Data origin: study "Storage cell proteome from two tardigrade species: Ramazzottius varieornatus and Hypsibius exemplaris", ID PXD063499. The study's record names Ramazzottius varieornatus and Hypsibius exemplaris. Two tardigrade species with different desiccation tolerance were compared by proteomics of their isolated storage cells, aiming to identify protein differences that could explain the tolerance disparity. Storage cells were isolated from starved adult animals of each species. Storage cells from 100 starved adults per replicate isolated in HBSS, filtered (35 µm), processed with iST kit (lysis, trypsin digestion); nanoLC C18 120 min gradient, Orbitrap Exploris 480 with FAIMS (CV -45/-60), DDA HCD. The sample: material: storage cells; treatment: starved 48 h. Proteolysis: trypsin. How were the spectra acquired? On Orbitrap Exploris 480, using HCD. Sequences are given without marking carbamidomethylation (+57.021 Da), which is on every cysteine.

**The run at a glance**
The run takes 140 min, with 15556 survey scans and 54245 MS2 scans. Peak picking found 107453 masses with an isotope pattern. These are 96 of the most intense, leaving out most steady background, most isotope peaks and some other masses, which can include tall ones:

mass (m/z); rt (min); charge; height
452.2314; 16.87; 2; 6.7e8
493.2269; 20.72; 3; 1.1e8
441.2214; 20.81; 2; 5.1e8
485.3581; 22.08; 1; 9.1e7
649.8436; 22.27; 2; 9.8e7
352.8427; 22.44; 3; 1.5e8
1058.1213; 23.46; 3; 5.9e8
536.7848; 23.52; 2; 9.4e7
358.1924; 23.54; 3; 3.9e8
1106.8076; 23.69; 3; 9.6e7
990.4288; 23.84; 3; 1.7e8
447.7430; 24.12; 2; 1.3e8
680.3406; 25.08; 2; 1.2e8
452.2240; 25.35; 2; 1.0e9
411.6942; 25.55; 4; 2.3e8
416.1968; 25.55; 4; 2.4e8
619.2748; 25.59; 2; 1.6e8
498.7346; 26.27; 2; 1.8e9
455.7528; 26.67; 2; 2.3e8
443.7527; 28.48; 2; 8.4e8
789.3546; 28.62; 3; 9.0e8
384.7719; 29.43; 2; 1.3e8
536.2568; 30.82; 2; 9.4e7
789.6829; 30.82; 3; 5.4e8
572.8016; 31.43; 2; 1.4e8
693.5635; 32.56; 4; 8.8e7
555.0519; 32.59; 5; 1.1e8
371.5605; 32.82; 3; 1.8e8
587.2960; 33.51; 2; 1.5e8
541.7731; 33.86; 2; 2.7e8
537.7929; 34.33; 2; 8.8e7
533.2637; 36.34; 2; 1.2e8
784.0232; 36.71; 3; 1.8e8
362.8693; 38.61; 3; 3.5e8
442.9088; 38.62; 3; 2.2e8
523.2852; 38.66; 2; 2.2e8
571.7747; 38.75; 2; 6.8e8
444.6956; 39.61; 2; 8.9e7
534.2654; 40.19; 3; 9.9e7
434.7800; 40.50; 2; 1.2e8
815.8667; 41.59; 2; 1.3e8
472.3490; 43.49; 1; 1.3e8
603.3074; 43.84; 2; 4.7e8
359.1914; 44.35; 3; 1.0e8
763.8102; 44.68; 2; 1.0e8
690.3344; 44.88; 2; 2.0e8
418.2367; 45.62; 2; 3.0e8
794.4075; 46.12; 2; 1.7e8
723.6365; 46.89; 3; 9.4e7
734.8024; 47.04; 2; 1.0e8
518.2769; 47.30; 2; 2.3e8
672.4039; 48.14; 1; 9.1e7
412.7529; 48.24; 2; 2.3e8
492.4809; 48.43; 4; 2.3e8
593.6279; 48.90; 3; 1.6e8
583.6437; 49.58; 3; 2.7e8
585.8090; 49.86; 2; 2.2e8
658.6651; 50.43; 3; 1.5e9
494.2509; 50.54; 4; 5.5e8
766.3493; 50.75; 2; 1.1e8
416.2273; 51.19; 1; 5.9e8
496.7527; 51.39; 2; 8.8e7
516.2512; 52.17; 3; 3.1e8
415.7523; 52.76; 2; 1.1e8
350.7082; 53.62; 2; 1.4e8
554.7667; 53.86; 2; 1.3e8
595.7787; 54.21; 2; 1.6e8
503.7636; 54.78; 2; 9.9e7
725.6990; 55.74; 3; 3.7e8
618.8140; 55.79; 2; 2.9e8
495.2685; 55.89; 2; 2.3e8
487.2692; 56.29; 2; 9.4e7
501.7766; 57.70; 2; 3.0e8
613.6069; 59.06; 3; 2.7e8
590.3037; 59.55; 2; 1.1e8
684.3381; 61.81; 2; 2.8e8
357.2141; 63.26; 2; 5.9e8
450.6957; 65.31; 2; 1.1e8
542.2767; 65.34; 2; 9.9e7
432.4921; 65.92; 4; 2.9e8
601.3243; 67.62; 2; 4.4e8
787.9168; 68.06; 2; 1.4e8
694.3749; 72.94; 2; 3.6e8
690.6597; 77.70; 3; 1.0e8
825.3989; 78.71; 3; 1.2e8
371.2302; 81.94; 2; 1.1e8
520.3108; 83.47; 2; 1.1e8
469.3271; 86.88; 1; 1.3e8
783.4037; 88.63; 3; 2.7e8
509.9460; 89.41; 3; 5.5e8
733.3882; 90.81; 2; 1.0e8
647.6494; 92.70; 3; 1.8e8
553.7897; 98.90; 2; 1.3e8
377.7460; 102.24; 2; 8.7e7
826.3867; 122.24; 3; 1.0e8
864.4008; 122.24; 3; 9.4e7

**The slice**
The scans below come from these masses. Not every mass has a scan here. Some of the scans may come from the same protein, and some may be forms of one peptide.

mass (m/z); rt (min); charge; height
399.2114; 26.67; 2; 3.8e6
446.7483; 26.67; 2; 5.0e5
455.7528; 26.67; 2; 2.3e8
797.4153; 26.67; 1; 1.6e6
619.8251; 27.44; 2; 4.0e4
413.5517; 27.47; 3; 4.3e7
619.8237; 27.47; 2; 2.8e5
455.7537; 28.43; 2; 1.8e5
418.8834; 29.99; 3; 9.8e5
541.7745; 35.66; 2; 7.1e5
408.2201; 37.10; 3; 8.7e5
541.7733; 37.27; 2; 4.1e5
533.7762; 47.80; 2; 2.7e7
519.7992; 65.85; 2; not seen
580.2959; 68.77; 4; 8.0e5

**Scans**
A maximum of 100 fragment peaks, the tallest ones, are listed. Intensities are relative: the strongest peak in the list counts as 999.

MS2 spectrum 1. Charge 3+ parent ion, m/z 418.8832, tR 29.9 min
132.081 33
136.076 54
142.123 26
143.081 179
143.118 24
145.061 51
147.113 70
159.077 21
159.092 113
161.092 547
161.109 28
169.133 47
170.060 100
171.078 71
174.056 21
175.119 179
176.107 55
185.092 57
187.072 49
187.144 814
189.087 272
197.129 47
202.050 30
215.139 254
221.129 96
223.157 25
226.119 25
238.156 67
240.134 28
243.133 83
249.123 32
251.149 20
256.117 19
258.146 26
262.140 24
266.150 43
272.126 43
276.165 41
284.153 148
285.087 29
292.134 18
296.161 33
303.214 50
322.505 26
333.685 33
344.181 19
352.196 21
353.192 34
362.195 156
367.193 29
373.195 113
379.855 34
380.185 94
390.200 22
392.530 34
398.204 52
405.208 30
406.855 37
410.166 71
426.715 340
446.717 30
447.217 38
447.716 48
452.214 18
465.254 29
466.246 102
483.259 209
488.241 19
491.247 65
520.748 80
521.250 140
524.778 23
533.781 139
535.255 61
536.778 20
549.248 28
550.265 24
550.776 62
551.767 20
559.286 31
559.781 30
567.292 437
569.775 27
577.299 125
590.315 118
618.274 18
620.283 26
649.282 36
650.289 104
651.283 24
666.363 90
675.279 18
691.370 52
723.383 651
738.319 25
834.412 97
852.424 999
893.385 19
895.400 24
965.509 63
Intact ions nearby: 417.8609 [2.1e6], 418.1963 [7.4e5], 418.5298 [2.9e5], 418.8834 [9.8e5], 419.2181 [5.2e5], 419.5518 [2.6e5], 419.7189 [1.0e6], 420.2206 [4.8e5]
Explained peaks: 175.119 (y1 +R); 303.214 (y2 +K); 466.246 (y3 +M(diox)); 567.292 (y4 +T); 284.153 (y4²⁺); 666.363 (y5 +V); 333.685 (y5²⁺); 723.383 (y6 +G); 362.195 (y6²⁺); 852.424 (y7 +E); 426.715 (y7²⁺); 965.509 (y8 +I); 483.259 (y8²⁺); 533.781 (y9²⁺ +T); 577.299 (y10²⁺ +S); 189.087 (b2 +TS); 550.265 (y4-NH3); 353.192 (y6-H2O²⁺); 834.412 (y7-H2O); 524.778 (y9-H2O²⁺); 171.078 (b2-H2O); 272.126 (b3-H2O); 161.092 (a2); 262.140 (a3); 159.077 (EG-CO internal); 187.072 (EG internal); 187.144 (TI-CO internal); 197.129 (TI-H2O internal); 215.139 (TI internal); 240.134 (GVT-H2O internal); 243.133 (IE internal); 258.146 (GVT internal); 292.134 (M(diox)K internal); 344.181 (TIE internal)
Leading candidate: TSTIEGVTM(diox)KR
Posterior probability: 0.90
Could also be: -

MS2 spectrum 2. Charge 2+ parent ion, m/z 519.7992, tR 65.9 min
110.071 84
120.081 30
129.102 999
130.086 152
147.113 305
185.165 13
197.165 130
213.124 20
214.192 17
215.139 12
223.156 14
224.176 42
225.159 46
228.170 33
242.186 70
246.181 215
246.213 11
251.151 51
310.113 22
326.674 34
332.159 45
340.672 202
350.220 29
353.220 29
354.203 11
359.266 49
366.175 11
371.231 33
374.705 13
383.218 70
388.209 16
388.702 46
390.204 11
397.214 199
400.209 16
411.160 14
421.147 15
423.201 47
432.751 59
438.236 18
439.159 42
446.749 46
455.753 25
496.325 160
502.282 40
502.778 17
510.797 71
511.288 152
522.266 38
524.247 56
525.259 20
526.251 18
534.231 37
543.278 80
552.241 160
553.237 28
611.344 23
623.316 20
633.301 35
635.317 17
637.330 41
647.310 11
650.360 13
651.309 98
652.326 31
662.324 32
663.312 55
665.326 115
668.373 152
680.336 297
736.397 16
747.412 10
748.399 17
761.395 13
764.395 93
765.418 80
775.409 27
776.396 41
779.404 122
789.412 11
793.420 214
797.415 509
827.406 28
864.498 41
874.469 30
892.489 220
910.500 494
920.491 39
Explained peaks: 147.113 (y1 +K); 246.181 (y2 +V); 359.266 (y3 +L); 496.325 (y4 +H); 668.373 (y6 +GD); 797.415 (y7 +E); 910.500 (y8 +L); 455.753 (y8²⁺); 242.186 (b2 +KL); 371.231 (b3 +E); 543.278 (b5 +GD); 680.336 (b6 +H); 340.672 (b6²⁺); 793.420 (b7 +L); 397.214 (b7²⁺); 892.489 (b8 +V); 446.749 (b8²⁺); 129.102 (y1-H2O); 130.086 (y1-NH3); 228.170 (y2-H2O); 650.360 (y6-H2O); 779.404 (y7-H2O); 390.204 (y7-H2O²⁺); 224.176 (b2-H2O); 225.159 (b2-NH3); 353.220 (b3-H2O); 354.203 (b3-NH3); 526.251 (b5-NH3); 662.324 (b6-H2O); 663.312 (b6-NH3); 332.159 (b6-NH3²⁺); 775.409 (b7-H2O); 776.396 (b7-NH3); 388.209 (b7-H2O²⁺); 388.702 (b7-NH3²⁺); 438.236 (b8-NH3²⁺); 214.192 (a2); 864.498 (a8); 510.797 (p-H2O²⁺); 511.288 (p-NH3²⁺); 223.156 (HL-CO internal); 251.151 (HL internal); 310.113 (GDH internal); 350.220 (HLV internal); 366.175 (DHL internal); 423.201 (GDHL internal); 439.159 (EGDH internal); 110.071 (immonium H)
Leading candidate: KLEGDHLVK
Posterior probability: 0.99
Could also be: -

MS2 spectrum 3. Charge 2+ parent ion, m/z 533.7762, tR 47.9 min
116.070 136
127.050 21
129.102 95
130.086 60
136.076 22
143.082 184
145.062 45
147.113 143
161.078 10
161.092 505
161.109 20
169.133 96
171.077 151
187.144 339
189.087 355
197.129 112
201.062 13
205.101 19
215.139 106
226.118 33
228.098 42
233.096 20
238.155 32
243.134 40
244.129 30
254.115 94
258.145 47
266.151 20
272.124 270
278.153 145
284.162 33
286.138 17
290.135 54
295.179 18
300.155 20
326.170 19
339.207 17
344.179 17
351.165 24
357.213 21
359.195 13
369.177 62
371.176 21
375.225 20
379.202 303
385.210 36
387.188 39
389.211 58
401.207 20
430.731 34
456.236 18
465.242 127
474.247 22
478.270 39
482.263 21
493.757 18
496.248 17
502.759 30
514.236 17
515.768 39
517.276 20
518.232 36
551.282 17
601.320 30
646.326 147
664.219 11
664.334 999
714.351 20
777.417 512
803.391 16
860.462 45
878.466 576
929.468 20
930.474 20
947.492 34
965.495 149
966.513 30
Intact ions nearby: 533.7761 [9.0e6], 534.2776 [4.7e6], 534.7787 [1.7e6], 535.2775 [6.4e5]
Relative to scan 1, the neutral mass is about 188.09 Da lighter. Shared peaks include that scan's b2. Moved by the same mass: scan 1's y3 to 278.153 (y2 here), y4 to 379.202 (y3 here), y5 to 478.270 (y4 here), y7 to 664.334 (y6 here), y8 to 777.417 (y7 here).
Explained peaks: 147.113 (y1 +K); 278.153 (y2 +M); 379.202 (y3 +T); 478.270 (y4 +V); 664.334 (y6 +EG); 777.417 (y7 +I); 389.211 (y7²⁺); 878.466 (y8 +T); 965.495 (y9 +S); 189.087 (b2 +TS); 290.135 (b3 +T); 129.102 (y1-H2O); 130.086 (y1-NH3); 517.276 (y5-H2O); 646.326 (y6-H2O); 860.462 (y8-H2O); 430.731 (y8-H2O²⁺); 947.492 (y9-H2O); 474.247 (y9-H2O²⁺); 171.077 (b2-H2O); 272.124 (b3-H2O); 385.210 (b4-H2O); 161.092 (a2); 187.144 (TI-CO internal); 197.129 (TI-H2O internal); 205.101 (TM-CO internal); 215.139 (TI internal); 233.096 (TM internal); 243.134 (IE internal); 258.145 (GVT internal); 286.138 (EGV internal); 300.155 (IEG internal); 326.170 (TIE-H2O internal); 344.179 (TIE internal); 387.188 (EGVT internal)
Leading candidate: TSTIEGVTMK
Posterior probability: 0.99
Could also be: -

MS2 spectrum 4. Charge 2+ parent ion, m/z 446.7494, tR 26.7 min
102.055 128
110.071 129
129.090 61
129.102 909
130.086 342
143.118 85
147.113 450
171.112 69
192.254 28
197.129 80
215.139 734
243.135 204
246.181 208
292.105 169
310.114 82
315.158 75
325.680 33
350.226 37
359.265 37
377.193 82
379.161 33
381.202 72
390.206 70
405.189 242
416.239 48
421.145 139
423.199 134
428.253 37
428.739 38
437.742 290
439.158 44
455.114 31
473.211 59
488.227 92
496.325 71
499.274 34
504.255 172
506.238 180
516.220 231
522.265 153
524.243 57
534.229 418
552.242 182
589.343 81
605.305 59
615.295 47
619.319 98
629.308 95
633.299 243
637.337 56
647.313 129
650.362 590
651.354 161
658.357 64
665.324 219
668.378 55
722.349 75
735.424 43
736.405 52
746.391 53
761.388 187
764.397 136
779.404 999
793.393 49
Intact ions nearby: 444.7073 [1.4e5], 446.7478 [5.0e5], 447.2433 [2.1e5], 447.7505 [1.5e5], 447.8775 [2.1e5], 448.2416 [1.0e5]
Relative to scan 2, this peptide measures about 146.10 Da lighter. Recurring here: scan 2's y1, y2, y3 and y4. Moved by the same mass: scan 2's b6 to 534.229 (b5 here), b7 to 647.313 (b6 here).
Explained peaks: 147.113 (y1 +K); 246.181 (y2 +V); 359.265 (y3 +L); 496.325 (y4 +H); 650.362 (y6 +GD(-h2o)); 779.404 (y7 +E); 390.206 (y7²⁺); 243.135 (b2 +LE); 534.229 (b5 +GD(-h2o)H); 647.313 (b6 +L); 129.102 (y1-H2O); 130.086 (y1-NH3); 761.388 (y7-H2O); 381.202 (y7-H2O²⁺); 379.161 (b4-H2O); 516.220 (b5-H2O); 629.308 (b6-H2O); 315.158 (b6-H2O²⁺); 215.139 (a2); 506.238 (a5); 619.319 (a6); 437.742 (p-H2O²⁺); 292.105 (GD(-h2o)H internal); 405.189 (GD(-h2o)HL internal); 421.145 (EGD(-h2o)H internal); 102.055 (immonium E); 110.071 (immonium H)
Leading candidate: LEGD(-h2o)HLVK
Posterior probability: 0.90
Could also be: -

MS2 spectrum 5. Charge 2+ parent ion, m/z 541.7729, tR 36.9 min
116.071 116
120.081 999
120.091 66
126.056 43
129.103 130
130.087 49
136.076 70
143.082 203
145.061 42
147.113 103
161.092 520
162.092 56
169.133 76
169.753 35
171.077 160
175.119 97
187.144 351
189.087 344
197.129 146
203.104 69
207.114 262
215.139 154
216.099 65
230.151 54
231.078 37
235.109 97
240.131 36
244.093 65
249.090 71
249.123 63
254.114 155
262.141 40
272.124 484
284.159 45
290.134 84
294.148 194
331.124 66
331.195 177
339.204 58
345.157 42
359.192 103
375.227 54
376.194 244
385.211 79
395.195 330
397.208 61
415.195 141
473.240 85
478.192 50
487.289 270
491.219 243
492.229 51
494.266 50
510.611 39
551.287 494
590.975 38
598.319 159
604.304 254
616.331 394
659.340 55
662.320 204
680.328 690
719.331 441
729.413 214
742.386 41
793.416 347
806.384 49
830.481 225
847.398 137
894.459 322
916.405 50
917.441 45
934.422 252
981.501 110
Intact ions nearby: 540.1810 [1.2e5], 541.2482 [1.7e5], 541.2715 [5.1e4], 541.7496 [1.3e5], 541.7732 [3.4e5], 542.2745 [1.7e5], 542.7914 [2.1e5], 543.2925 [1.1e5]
Relative to scan 3, the neutral mass is about 15.99 Da heavier. Recurring here: scan 3's b2, b3 and y1. Moved by the same mass: that scan's y2 to 294.148, y3 to 395.195, y4 to 494.266, y6 to 680.328, y7 to 793.416.
Explained peaks: 147.113 (y1 +K); 294.148 (y2 +M(ox)); 395.195 (y3 +T); 494.266 (y4 +V); 551.287 (y5 +G); 680.328 (y6 +E); 793.416 (y7 +I); 397.208 (y7²⁺); 894.459 (y8 +T); 981.501 (y9 +S); 189.087 (b2 +TS); 290.134 (b3 +T); 129.103 (y1-H2O); 130.087 (y1-NH3); 230.151 (y2-CH4SO); 331.195 (y3-CH4SO); 487.289 (y5-CH4SO); 616.331 (y6-CH4SO); 662.320 (y6-H2O); 729.413 (y7-CH4SO); 171.077 (b2-H2O); 272.124 (b3-H2O); 385.211 (b4-H2O); 161.092 (a2); 262.141 (a3)
Leading candidate: TSTIEGVTM(ox)K
Posterior probability: 0.99
Could also be: -

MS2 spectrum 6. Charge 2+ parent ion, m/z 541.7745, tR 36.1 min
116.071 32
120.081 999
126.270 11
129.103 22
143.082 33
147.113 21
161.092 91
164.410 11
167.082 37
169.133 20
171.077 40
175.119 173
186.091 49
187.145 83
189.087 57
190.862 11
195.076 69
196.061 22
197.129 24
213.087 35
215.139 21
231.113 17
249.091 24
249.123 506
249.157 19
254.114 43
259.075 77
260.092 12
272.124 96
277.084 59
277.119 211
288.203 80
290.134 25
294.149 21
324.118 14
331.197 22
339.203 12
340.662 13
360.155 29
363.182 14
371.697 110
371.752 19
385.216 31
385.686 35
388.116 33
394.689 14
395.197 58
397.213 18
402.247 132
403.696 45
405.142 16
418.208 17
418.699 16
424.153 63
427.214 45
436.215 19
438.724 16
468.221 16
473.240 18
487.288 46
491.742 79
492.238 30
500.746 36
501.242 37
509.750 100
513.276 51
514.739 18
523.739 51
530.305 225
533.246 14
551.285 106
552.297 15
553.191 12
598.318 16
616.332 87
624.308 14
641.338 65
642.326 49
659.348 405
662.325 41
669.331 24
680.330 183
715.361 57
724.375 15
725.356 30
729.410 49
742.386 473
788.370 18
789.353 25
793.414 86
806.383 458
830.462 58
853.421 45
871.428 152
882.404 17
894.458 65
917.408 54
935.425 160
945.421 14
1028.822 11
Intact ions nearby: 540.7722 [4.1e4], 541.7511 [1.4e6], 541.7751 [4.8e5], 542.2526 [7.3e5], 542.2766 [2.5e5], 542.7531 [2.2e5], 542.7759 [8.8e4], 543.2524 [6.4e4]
Same precursor as scan 5. Recurring here: that scan's y1, y2, y3, y5, y6, y7, y7²⁺ and y8.
Explained peaks: 147.113 (y1 +K); 294.149 (y2 +M(ox)); 395.197 (y3 +T); 551.285 (y5 +GV); 680.330 (y6 +E); 340.662 (y6²⁺); 793.414 (y7 +I); 397.213 (y7²⁺); 894.458 (y8 +T); 189.087 (b2 +TS); 290.134 (b3 +T); 129.103 (y1-H2O); 277.119 (y2-NH3); 331.197 (y3-CH4SO); 487.288 (y5-CH4SO); 616.332 (y6-CH4SO); 662.325 (y6-H2O); 830.462 (y8-CH4SO); 438.724 (y8-H2O²⁺); 171.077 (b2-H2O); 272.124 (b3-H2O); 161.092 (a2)
Leading candidate: TSTIEGVTM(ox)K
Posterior probability: 0.99
Could also be: -

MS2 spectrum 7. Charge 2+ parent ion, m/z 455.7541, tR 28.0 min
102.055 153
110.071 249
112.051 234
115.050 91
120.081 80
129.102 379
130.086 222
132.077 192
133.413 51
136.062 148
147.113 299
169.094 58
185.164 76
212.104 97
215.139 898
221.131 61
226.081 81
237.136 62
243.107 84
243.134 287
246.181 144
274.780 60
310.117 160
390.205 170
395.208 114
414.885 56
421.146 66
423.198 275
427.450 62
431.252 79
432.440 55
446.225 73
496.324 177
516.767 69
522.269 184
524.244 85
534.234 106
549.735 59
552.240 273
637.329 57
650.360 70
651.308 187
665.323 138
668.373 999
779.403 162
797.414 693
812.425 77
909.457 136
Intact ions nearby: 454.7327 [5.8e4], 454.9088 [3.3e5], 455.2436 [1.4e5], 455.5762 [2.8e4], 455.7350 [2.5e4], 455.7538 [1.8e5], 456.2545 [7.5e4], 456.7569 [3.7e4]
Against scan 4, this peptide measures about 18.01 Da heavier. Recurring here: that scan's b2, y1, y2 and y4. Moved by the same mass: scan 4's b5 to 552.240, b6 to 665.323, y6 to 668.373, y7 to 797.414.
Explained peaks: 147.113 (y1 +K); 246.181 (y2 +V); 496.324 (y4 +HL); 668.373 (y6 +GD); 797.414 (y7 +E); 243.134 (b2 +LE); 552.240 (b5 +GDH); 665.323 (b6 +L); 129.102 (y1-H2O); 130.086 (y1-NH3); 650.360 (y6-H2O); 779.403 (y7-H2O); 390.205 (y7-H2O²⁺); 534.234 (b5-H2O); 215.139 (a2); 524.244 (a5); 637.329 (a6); 310.117 (GDH internal); 423.198 (GDHL internal); 102.055 (immonium E); 110.071 (immonium H)
Leading candidate: LEGDHLVK
Posterior probability: 0.99
Could also be: -

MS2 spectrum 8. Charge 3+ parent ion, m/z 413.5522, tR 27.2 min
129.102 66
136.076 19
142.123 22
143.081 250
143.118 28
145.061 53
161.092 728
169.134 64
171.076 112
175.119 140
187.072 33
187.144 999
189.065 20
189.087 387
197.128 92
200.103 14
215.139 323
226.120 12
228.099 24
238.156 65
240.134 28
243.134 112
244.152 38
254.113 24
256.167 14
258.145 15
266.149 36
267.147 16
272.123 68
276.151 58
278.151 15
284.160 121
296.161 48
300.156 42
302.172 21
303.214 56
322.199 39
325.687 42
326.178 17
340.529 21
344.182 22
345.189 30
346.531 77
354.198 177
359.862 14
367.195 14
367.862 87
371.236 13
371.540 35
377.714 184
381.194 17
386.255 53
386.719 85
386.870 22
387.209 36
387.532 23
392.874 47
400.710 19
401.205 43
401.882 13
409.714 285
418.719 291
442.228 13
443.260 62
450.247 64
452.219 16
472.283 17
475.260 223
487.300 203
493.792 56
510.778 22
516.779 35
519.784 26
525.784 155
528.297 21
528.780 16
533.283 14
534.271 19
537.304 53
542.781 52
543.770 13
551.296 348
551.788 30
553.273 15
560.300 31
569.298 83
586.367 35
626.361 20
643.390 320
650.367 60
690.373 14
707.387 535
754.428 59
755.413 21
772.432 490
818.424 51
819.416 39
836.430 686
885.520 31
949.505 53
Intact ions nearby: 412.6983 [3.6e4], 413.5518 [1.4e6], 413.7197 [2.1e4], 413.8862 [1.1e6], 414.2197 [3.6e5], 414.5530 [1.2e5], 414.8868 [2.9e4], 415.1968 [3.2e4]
Compared with scan 6, this peptide measures about 156.10 Da heavier. Recurring here: scan 6's b2. Moved by the same mass: that scan's y1 to 303.214 (y2 here), y2 to 450.247 (y3 here), y3 to 551.296 (y4 here), y5 to 707.387 (y6 here), y6 to 836.430 (y7 here).
Explained peaks: 175.119 (y1 +R); 303.214 (y2 +K); 450.247 (y3 +M(ox)); 551.296 (y4 +T); 276.151 (y4²⁺); 650.367 (y5 +V); 325.687 (y5²⁺); 707.387 (y6 +G); 354.198 (y6²⁺); 836.430 (y7 +E); 418.719 (y7²⁺); 949.505 (y8 +I); 475.260 (y8²⁺); 525.784 (y9²⁺ +T); 569.298 (y10²⁺ +S); 189.087 (b2 +TS); 487.300 (y4-CH4SO); 533.283 (y4-H2O); 534.271 (y4-NH3); 244.152 (y4-CH4SO²⁺); 267.147 (y4-H2O²⁺); 586.367 (y5-CH4SO); 643.390 (y6-CH4SO); 322.199 (y6-CH4SO²⁺); 345.189 (y6-H2O²⁺); 772.432 (y7-CH4SO); 818.424 (y7-H2O); 386.719 (y7-CH4SO²⁺); 409.714 (y7-H2O²⁺); 885.520 (y8-CH4SO); 443.260 (y8-CH4SO²⁺); 516.779 (y9-H2O²⁺); 537.304 (y10-CH4SO²⁺); 560.300 (y10-H2O²⁺); 171.076 (b2-H2O); 272.123 (b3-H2O); 161.092 (a2); 187.072 (EG internal); 187.144 (TI-CO internal); 197.128 (TI-H2O internal); 215.139 (TI internal); 240.134 (GVT-H2O internal); 243.134 (IE internal); 258.145 (GVT internal); 284.160 (STI-H2O internal); 300.156 (IEG internal); 302.172 (STI internal); 344.182 (TIE internal); 401.205 (TIEG internal)
Leading candidate: TSTIEGVTM(ox)KR
Posterior probability: 0.99
Could also be: -

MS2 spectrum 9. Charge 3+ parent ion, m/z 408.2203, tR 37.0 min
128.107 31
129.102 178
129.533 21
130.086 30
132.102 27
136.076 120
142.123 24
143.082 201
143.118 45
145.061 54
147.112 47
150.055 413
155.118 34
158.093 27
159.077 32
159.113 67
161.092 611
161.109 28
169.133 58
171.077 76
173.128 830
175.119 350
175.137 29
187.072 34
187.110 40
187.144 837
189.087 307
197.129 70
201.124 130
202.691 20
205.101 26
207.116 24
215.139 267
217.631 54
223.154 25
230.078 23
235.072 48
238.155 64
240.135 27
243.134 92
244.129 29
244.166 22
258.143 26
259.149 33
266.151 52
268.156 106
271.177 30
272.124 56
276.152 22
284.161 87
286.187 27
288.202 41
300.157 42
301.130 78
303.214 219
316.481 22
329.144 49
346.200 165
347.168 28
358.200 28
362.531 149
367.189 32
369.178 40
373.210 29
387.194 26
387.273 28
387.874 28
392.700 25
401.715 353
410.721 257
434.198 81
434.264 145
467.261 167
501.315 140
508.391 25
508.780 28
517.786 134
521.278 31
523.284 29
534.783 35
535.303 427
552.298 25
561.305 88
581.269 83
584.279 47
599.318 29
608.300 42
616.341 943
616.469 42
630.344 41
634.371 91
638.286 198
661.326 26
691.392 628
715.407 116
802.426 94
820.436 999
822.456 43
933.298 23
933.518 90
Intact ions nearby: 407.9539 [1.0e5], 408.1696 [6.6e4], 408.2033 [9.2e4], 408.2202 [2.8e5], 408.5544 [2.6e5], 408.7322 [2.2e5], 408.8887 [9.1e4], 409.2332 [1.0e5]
Relative to scan 8, the neutral mass is about 16.00 Da lighter. Shared peaks include scan 8's b2, y1 and y2. Shifted by that mass, divided by the ion's charge: that scan's y4 to 535.303, y4²⁺ to 268.156, y5 to 634.371, y6 to 691.392, y6²⁺ to 346.200.
Explained peaks: 175.119 (y1 +R); 303.214 (y2 +K); 217.631 (y3²⁺ +M); 535.303 (y4 +T); 268.156 (y4²⁺); 634.371 (y5 +V); 691.392 (y6 +G); 346.200 (y6²⁺); 820.436 (y7 +E); 410.721 (y7²⁺); 933.518 (y8 +I); 467.261 (y8²⁺); 517.786 (y9²⁺ +T); 561.305 (y10²⁺ +S); 189.087 (b2 +TS); 158.093 (y1-NH3); 286.187 (y2-NH3); 259.149 (y4-H2O²⁺); 802.426 (y7-H2O); 401.715 (y7-H2O²⁺); 508.780 (y9-H2O²⁺); 552.298 (y10-H2O²⁺); 171.077 (b2-H2O); 272.124 (b3-H2O); 161.092 (a2); 159.077 (EG-CO internal); 173.128 (VT-CO internal); 187.072 (EG internal); 187.144 (TI-CO internal); 197.129 (TI-H2O internal); 201.124 (VT internal); 215.139 (TI internal); 240.135 (GVT-H2O internal); 243.134 (IE internal); 258.143 (GVT internal); 300.157 (IEG internal)
Leading candidate: TSTIEGVTMKR
Posterior probability: 0.99
Could also be: -

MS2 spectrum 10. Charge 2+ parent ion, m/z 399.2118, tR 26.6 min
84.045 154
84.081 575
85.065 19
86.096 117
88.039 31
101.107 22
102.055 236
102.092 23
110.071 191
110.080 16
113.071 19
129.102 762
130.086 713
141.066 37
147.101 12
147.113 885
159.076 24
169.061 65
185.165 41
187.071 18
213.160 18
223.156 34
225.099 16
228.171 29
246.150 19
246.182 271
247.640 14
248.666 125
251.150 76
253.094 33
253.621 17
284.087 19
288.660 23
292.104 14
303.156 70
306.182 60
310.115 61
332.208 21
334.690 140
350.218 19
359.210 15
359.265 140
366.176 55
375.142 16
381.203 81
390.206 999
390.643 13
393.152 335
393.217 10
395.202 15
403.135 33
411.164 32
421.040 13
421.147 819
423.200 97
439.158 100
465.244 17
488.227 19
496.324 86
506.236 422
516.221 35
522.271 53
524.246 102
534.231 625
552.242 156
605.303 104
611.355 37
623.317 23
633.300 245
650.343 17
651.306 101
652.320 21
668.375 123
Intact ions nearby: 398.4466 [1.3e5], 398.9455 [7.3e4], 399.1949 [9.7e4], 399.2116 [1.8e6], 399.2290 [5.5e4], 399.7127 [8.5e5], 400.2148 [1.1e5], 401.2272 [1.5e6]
Relative to scan 7, this peptide measures about 113.08 Da lighter. Recurring here: that scan's y1, y2, y4 and y6. Shifted by that mass: scan 7's b5 to 439.158 (b4 here), b6 to 552.242 (b5 here).
Explained peaks: 147.113 (y1 +K); 246.182 (y2 +V); 359.265 (y3 +L); 496.324 (y4 +H); 248.666 (y4²⁺); 611.355 (y5 +D); 306.182 (y5²⁺); 668.375 (y6 +G); 334.690 (y6²⁺); 187.071 (b2 +EG); 439.158 (b4 +DH); 552.242 (b5 +L); 651.306 (b6 +V); 129.102 (y1-H2O); 130.086 (y1-NH3); 228.171 (y2-H2O); 169.061 (b2-H2O); 284.087 (b3-H2O); 421.147 (b4-H2O); 534.231 (b5-H2O); 633.300 (b6-H2O); 102.055 (a1); 159.076 (a2); 411.164 (a4); 524.246 (a5); 623.317 (a6); 390.206 (p-H2O²⁺); 185.165 (LV-CO internal); 213.160 (LV internal); 223.156 (HL-CO internal); 225.099 (DH-CO internal); 251.150 (HL internal); 253.094 (DH internal); 310.115 (GDH internal); 350.218 (HLV internal); 366.176 (DHL internal); 423.200 (GDHL internal); 465.244 (DHLV internal); 84.045 (immonium E-H2O); 84.081 (immonium K-NH3); 86.096 (immonium L/I); 88.039 (immonium D); 101.107 (immonium K); 110.071 (immonium H)
Leading candidate: EGDHLVK
Posterior probability: 0.99
Could also be: -

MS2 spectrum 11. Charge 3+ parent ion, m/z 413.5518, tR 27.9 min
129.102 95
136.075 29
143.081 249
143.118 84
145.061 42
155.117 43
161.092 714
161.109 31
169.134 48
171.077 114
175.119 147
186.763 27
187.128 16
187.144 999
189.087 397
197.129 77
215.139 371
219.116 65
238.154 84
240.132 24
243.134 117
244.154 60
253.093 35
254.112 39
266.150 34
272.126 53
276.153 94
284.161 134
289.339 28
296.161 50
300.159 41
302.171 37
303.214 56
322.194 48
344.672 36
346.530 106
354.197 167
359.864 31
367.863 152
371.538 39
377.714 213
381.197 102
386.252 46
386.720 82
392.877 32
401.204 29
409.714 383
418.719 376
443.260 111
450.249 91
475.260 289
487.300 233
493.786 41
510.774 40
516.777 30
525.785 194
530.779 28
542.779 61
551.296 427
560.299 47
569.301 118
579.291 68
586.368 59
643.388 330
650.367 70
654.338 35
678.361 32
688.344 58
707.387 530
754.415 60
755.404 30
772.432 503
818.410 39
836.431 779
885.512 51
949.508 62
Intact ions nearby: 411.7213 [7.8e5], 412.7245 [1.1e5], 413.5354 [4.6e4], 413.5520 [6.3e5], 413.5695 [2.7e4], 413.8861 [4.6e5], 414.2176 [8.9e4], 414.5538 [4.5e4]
The same precursor as scan 8. Shared peaks include that scan's y6, y6²⁺, y7, y7²⁺, y8, y8²⁺, y9²⁺ and y10²⁺.
Explained peaks: 175.119 (y1 +R); 303.214 (y2 +K); 450.249 (y3 +M(ox)); 551.296 (y4 +T); 276.153 (y4²⁺); 650.367 (y5 +V); 707.387 (y6 +G); 354.197 (y6²⁺); 836.431 (y7 +E); 418.719 (y7²⁺); 949.508 (y8 +I); 475.260 (y8²⁺); 525.785 (y9²⁺ +T); 569.301 (y10²⁺ +S); 189.087 (b2 +TS); 386.252 (y3-CH4SO); 487.300 (y4-CH4SO); 244.154 (y4-CH4SO²⁺); 586.368 (y5-CH4SO); 643.388 (y6-CH4SO); 772.432 (y7-CH4SO); 386.720 (y7-CH4SO²⁺); 409.714 (y7-H2O²⁺); 885.512 (y8-CH4SO); 443.260 (y8-CH4SO²⁺); 493.786 (y9-CH4SO²⁺); 516.777 (y9-H2O²⁺); 560.299 (y10-H2O²⁺); 171.077 (b2-H2O); 272.126 (b3-H2O); 161.092 (a2); 187.144 (TI-CO internal); 197.129 (TI-H2O internal); 215.139 (TI internal); 243.134 (IE internal); 284.161 (STI-H2O internal); 302.171 (STI internal); 401.204 (TIEG internal)
Leading candidate: TSTIEGVTM(ox)KR
Posterior probability: 0.99
Could also be: -

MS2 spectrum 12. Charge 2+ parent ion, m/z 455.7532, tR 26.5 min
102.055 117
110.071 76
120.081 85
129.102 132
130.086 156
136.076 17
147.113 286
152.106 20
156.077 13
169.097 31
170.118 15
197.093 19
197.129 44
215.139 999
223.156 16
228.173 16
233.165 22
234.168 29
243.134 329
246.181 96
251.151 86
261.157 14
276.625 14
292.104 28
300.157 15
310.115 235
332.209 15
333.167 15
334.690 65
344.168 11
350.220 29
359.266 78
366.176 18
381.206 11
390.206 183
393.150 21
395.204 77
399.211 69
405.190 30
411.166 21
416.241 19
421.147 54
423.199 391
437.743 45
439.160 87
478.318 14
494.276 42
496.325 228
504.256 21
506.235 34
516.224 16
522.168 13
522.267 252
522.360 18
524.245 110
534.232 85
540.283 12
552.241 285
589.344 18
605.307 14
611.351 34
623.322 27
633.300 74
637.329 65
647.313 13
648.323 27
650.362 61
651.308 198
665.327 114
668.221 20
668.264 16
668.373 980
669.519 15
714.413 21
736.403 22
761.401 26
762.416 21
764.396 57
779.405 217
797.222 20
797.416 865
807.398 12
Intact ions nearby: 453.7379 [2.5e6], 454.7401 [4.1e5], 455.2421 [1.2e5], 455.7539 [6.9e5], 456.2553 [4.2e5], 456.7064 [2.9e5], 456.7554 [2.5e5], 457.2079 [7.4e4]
The same precursor as scan 7, but 2 min earlier. Shared peaks include that scan's b2, b5, b6, y1, y2, y4, y6 and y7.
Explained peaks: 147.113 (y1 +K); 246.181 (y2 +V); 359.266 (y3 +L); 496.325 (y4 +H); 611.351 (y5 +D); 668.373 (y6 +G); 334.690 (y6²⁺); 797.416 (y7 +E); 399.211 (y7²⁺); 243.134 (b2 +LE); 300.157 (b3 +G); 552.241 (b5 +DH); 276.625 (b5²⁺); 665.327 (b6 +L); 333.167 (b6²⁺); 764.396 (b7 +V); 129.102 (y1-H2O); 130.086 (y1-NH3); 228.173 (y2-H2O); 650.362 (y6-H2O); 779.405 (y7-H2O); 390.206 (y7-H2O²⁺); 534.232 (b5-H2O); 647.313 (b6-H2O); 215.139 (a2); 524.245 (a5); 637.329 (a6); 736.403 (a7); 223.156 (HL-CO internal); 251.151 (HL internal); 310.115 (GDH internal); 350.220 (HLV internal); 366.176 (DHL internal); 423.199 (GDHL internal); 439.160 (EGDH internal); 102.055 (immonium E); 110.071 (immonium H)
Leading candidate: LEGDHLVK
Posterior probability: 0.99
Could also be: -

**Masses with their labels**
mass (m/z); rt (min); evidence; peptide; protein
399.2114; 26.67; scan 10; EGDHLVK; SAHS2
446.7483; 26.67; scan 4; LEGD(-h2o)HLVK; SAHS2
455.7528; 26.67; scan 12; LEGDHLVK; SAHS2
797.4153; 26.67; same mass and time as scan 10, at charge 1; EGDHLVK; SAHS2
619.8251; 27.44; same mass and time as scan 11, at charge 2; TSTIEGVTM(ox)KR; SAHS2
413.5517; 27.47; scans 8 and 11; TSTIEGVTM(ox)KR; SAHS2
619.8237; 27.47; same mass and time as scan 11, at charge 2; TSTIEGVTM(ox)KR; SAHS2
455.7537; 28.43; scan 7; LEGDHLVK; SAHS2
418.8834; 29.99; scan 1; TSTIEGVTM(diox)KR; SAHS2
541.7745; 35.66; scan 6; TSTIEGVTM(ox)K; SAHS2
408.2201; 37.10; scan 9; TSTIEGVTMKR; SAHS2
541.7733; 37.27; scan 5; TSTIEGVTM(ox)K; SAHS2
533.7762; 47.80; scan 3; TSTIEGVTMK; SAHS2
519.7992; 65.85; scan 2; KLEGDHLVK; SAHS2
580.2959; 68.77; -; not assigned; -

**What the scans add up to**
- Scans 1, 2, 3, 4, 5, 6, 7, 8, 9, 10, 11 and 12: 5 peptides of Secretory-abundant heat soluble protein 2 (SAHS2, J7MAN2). These scans cover residues 149-168 of its 174 residues.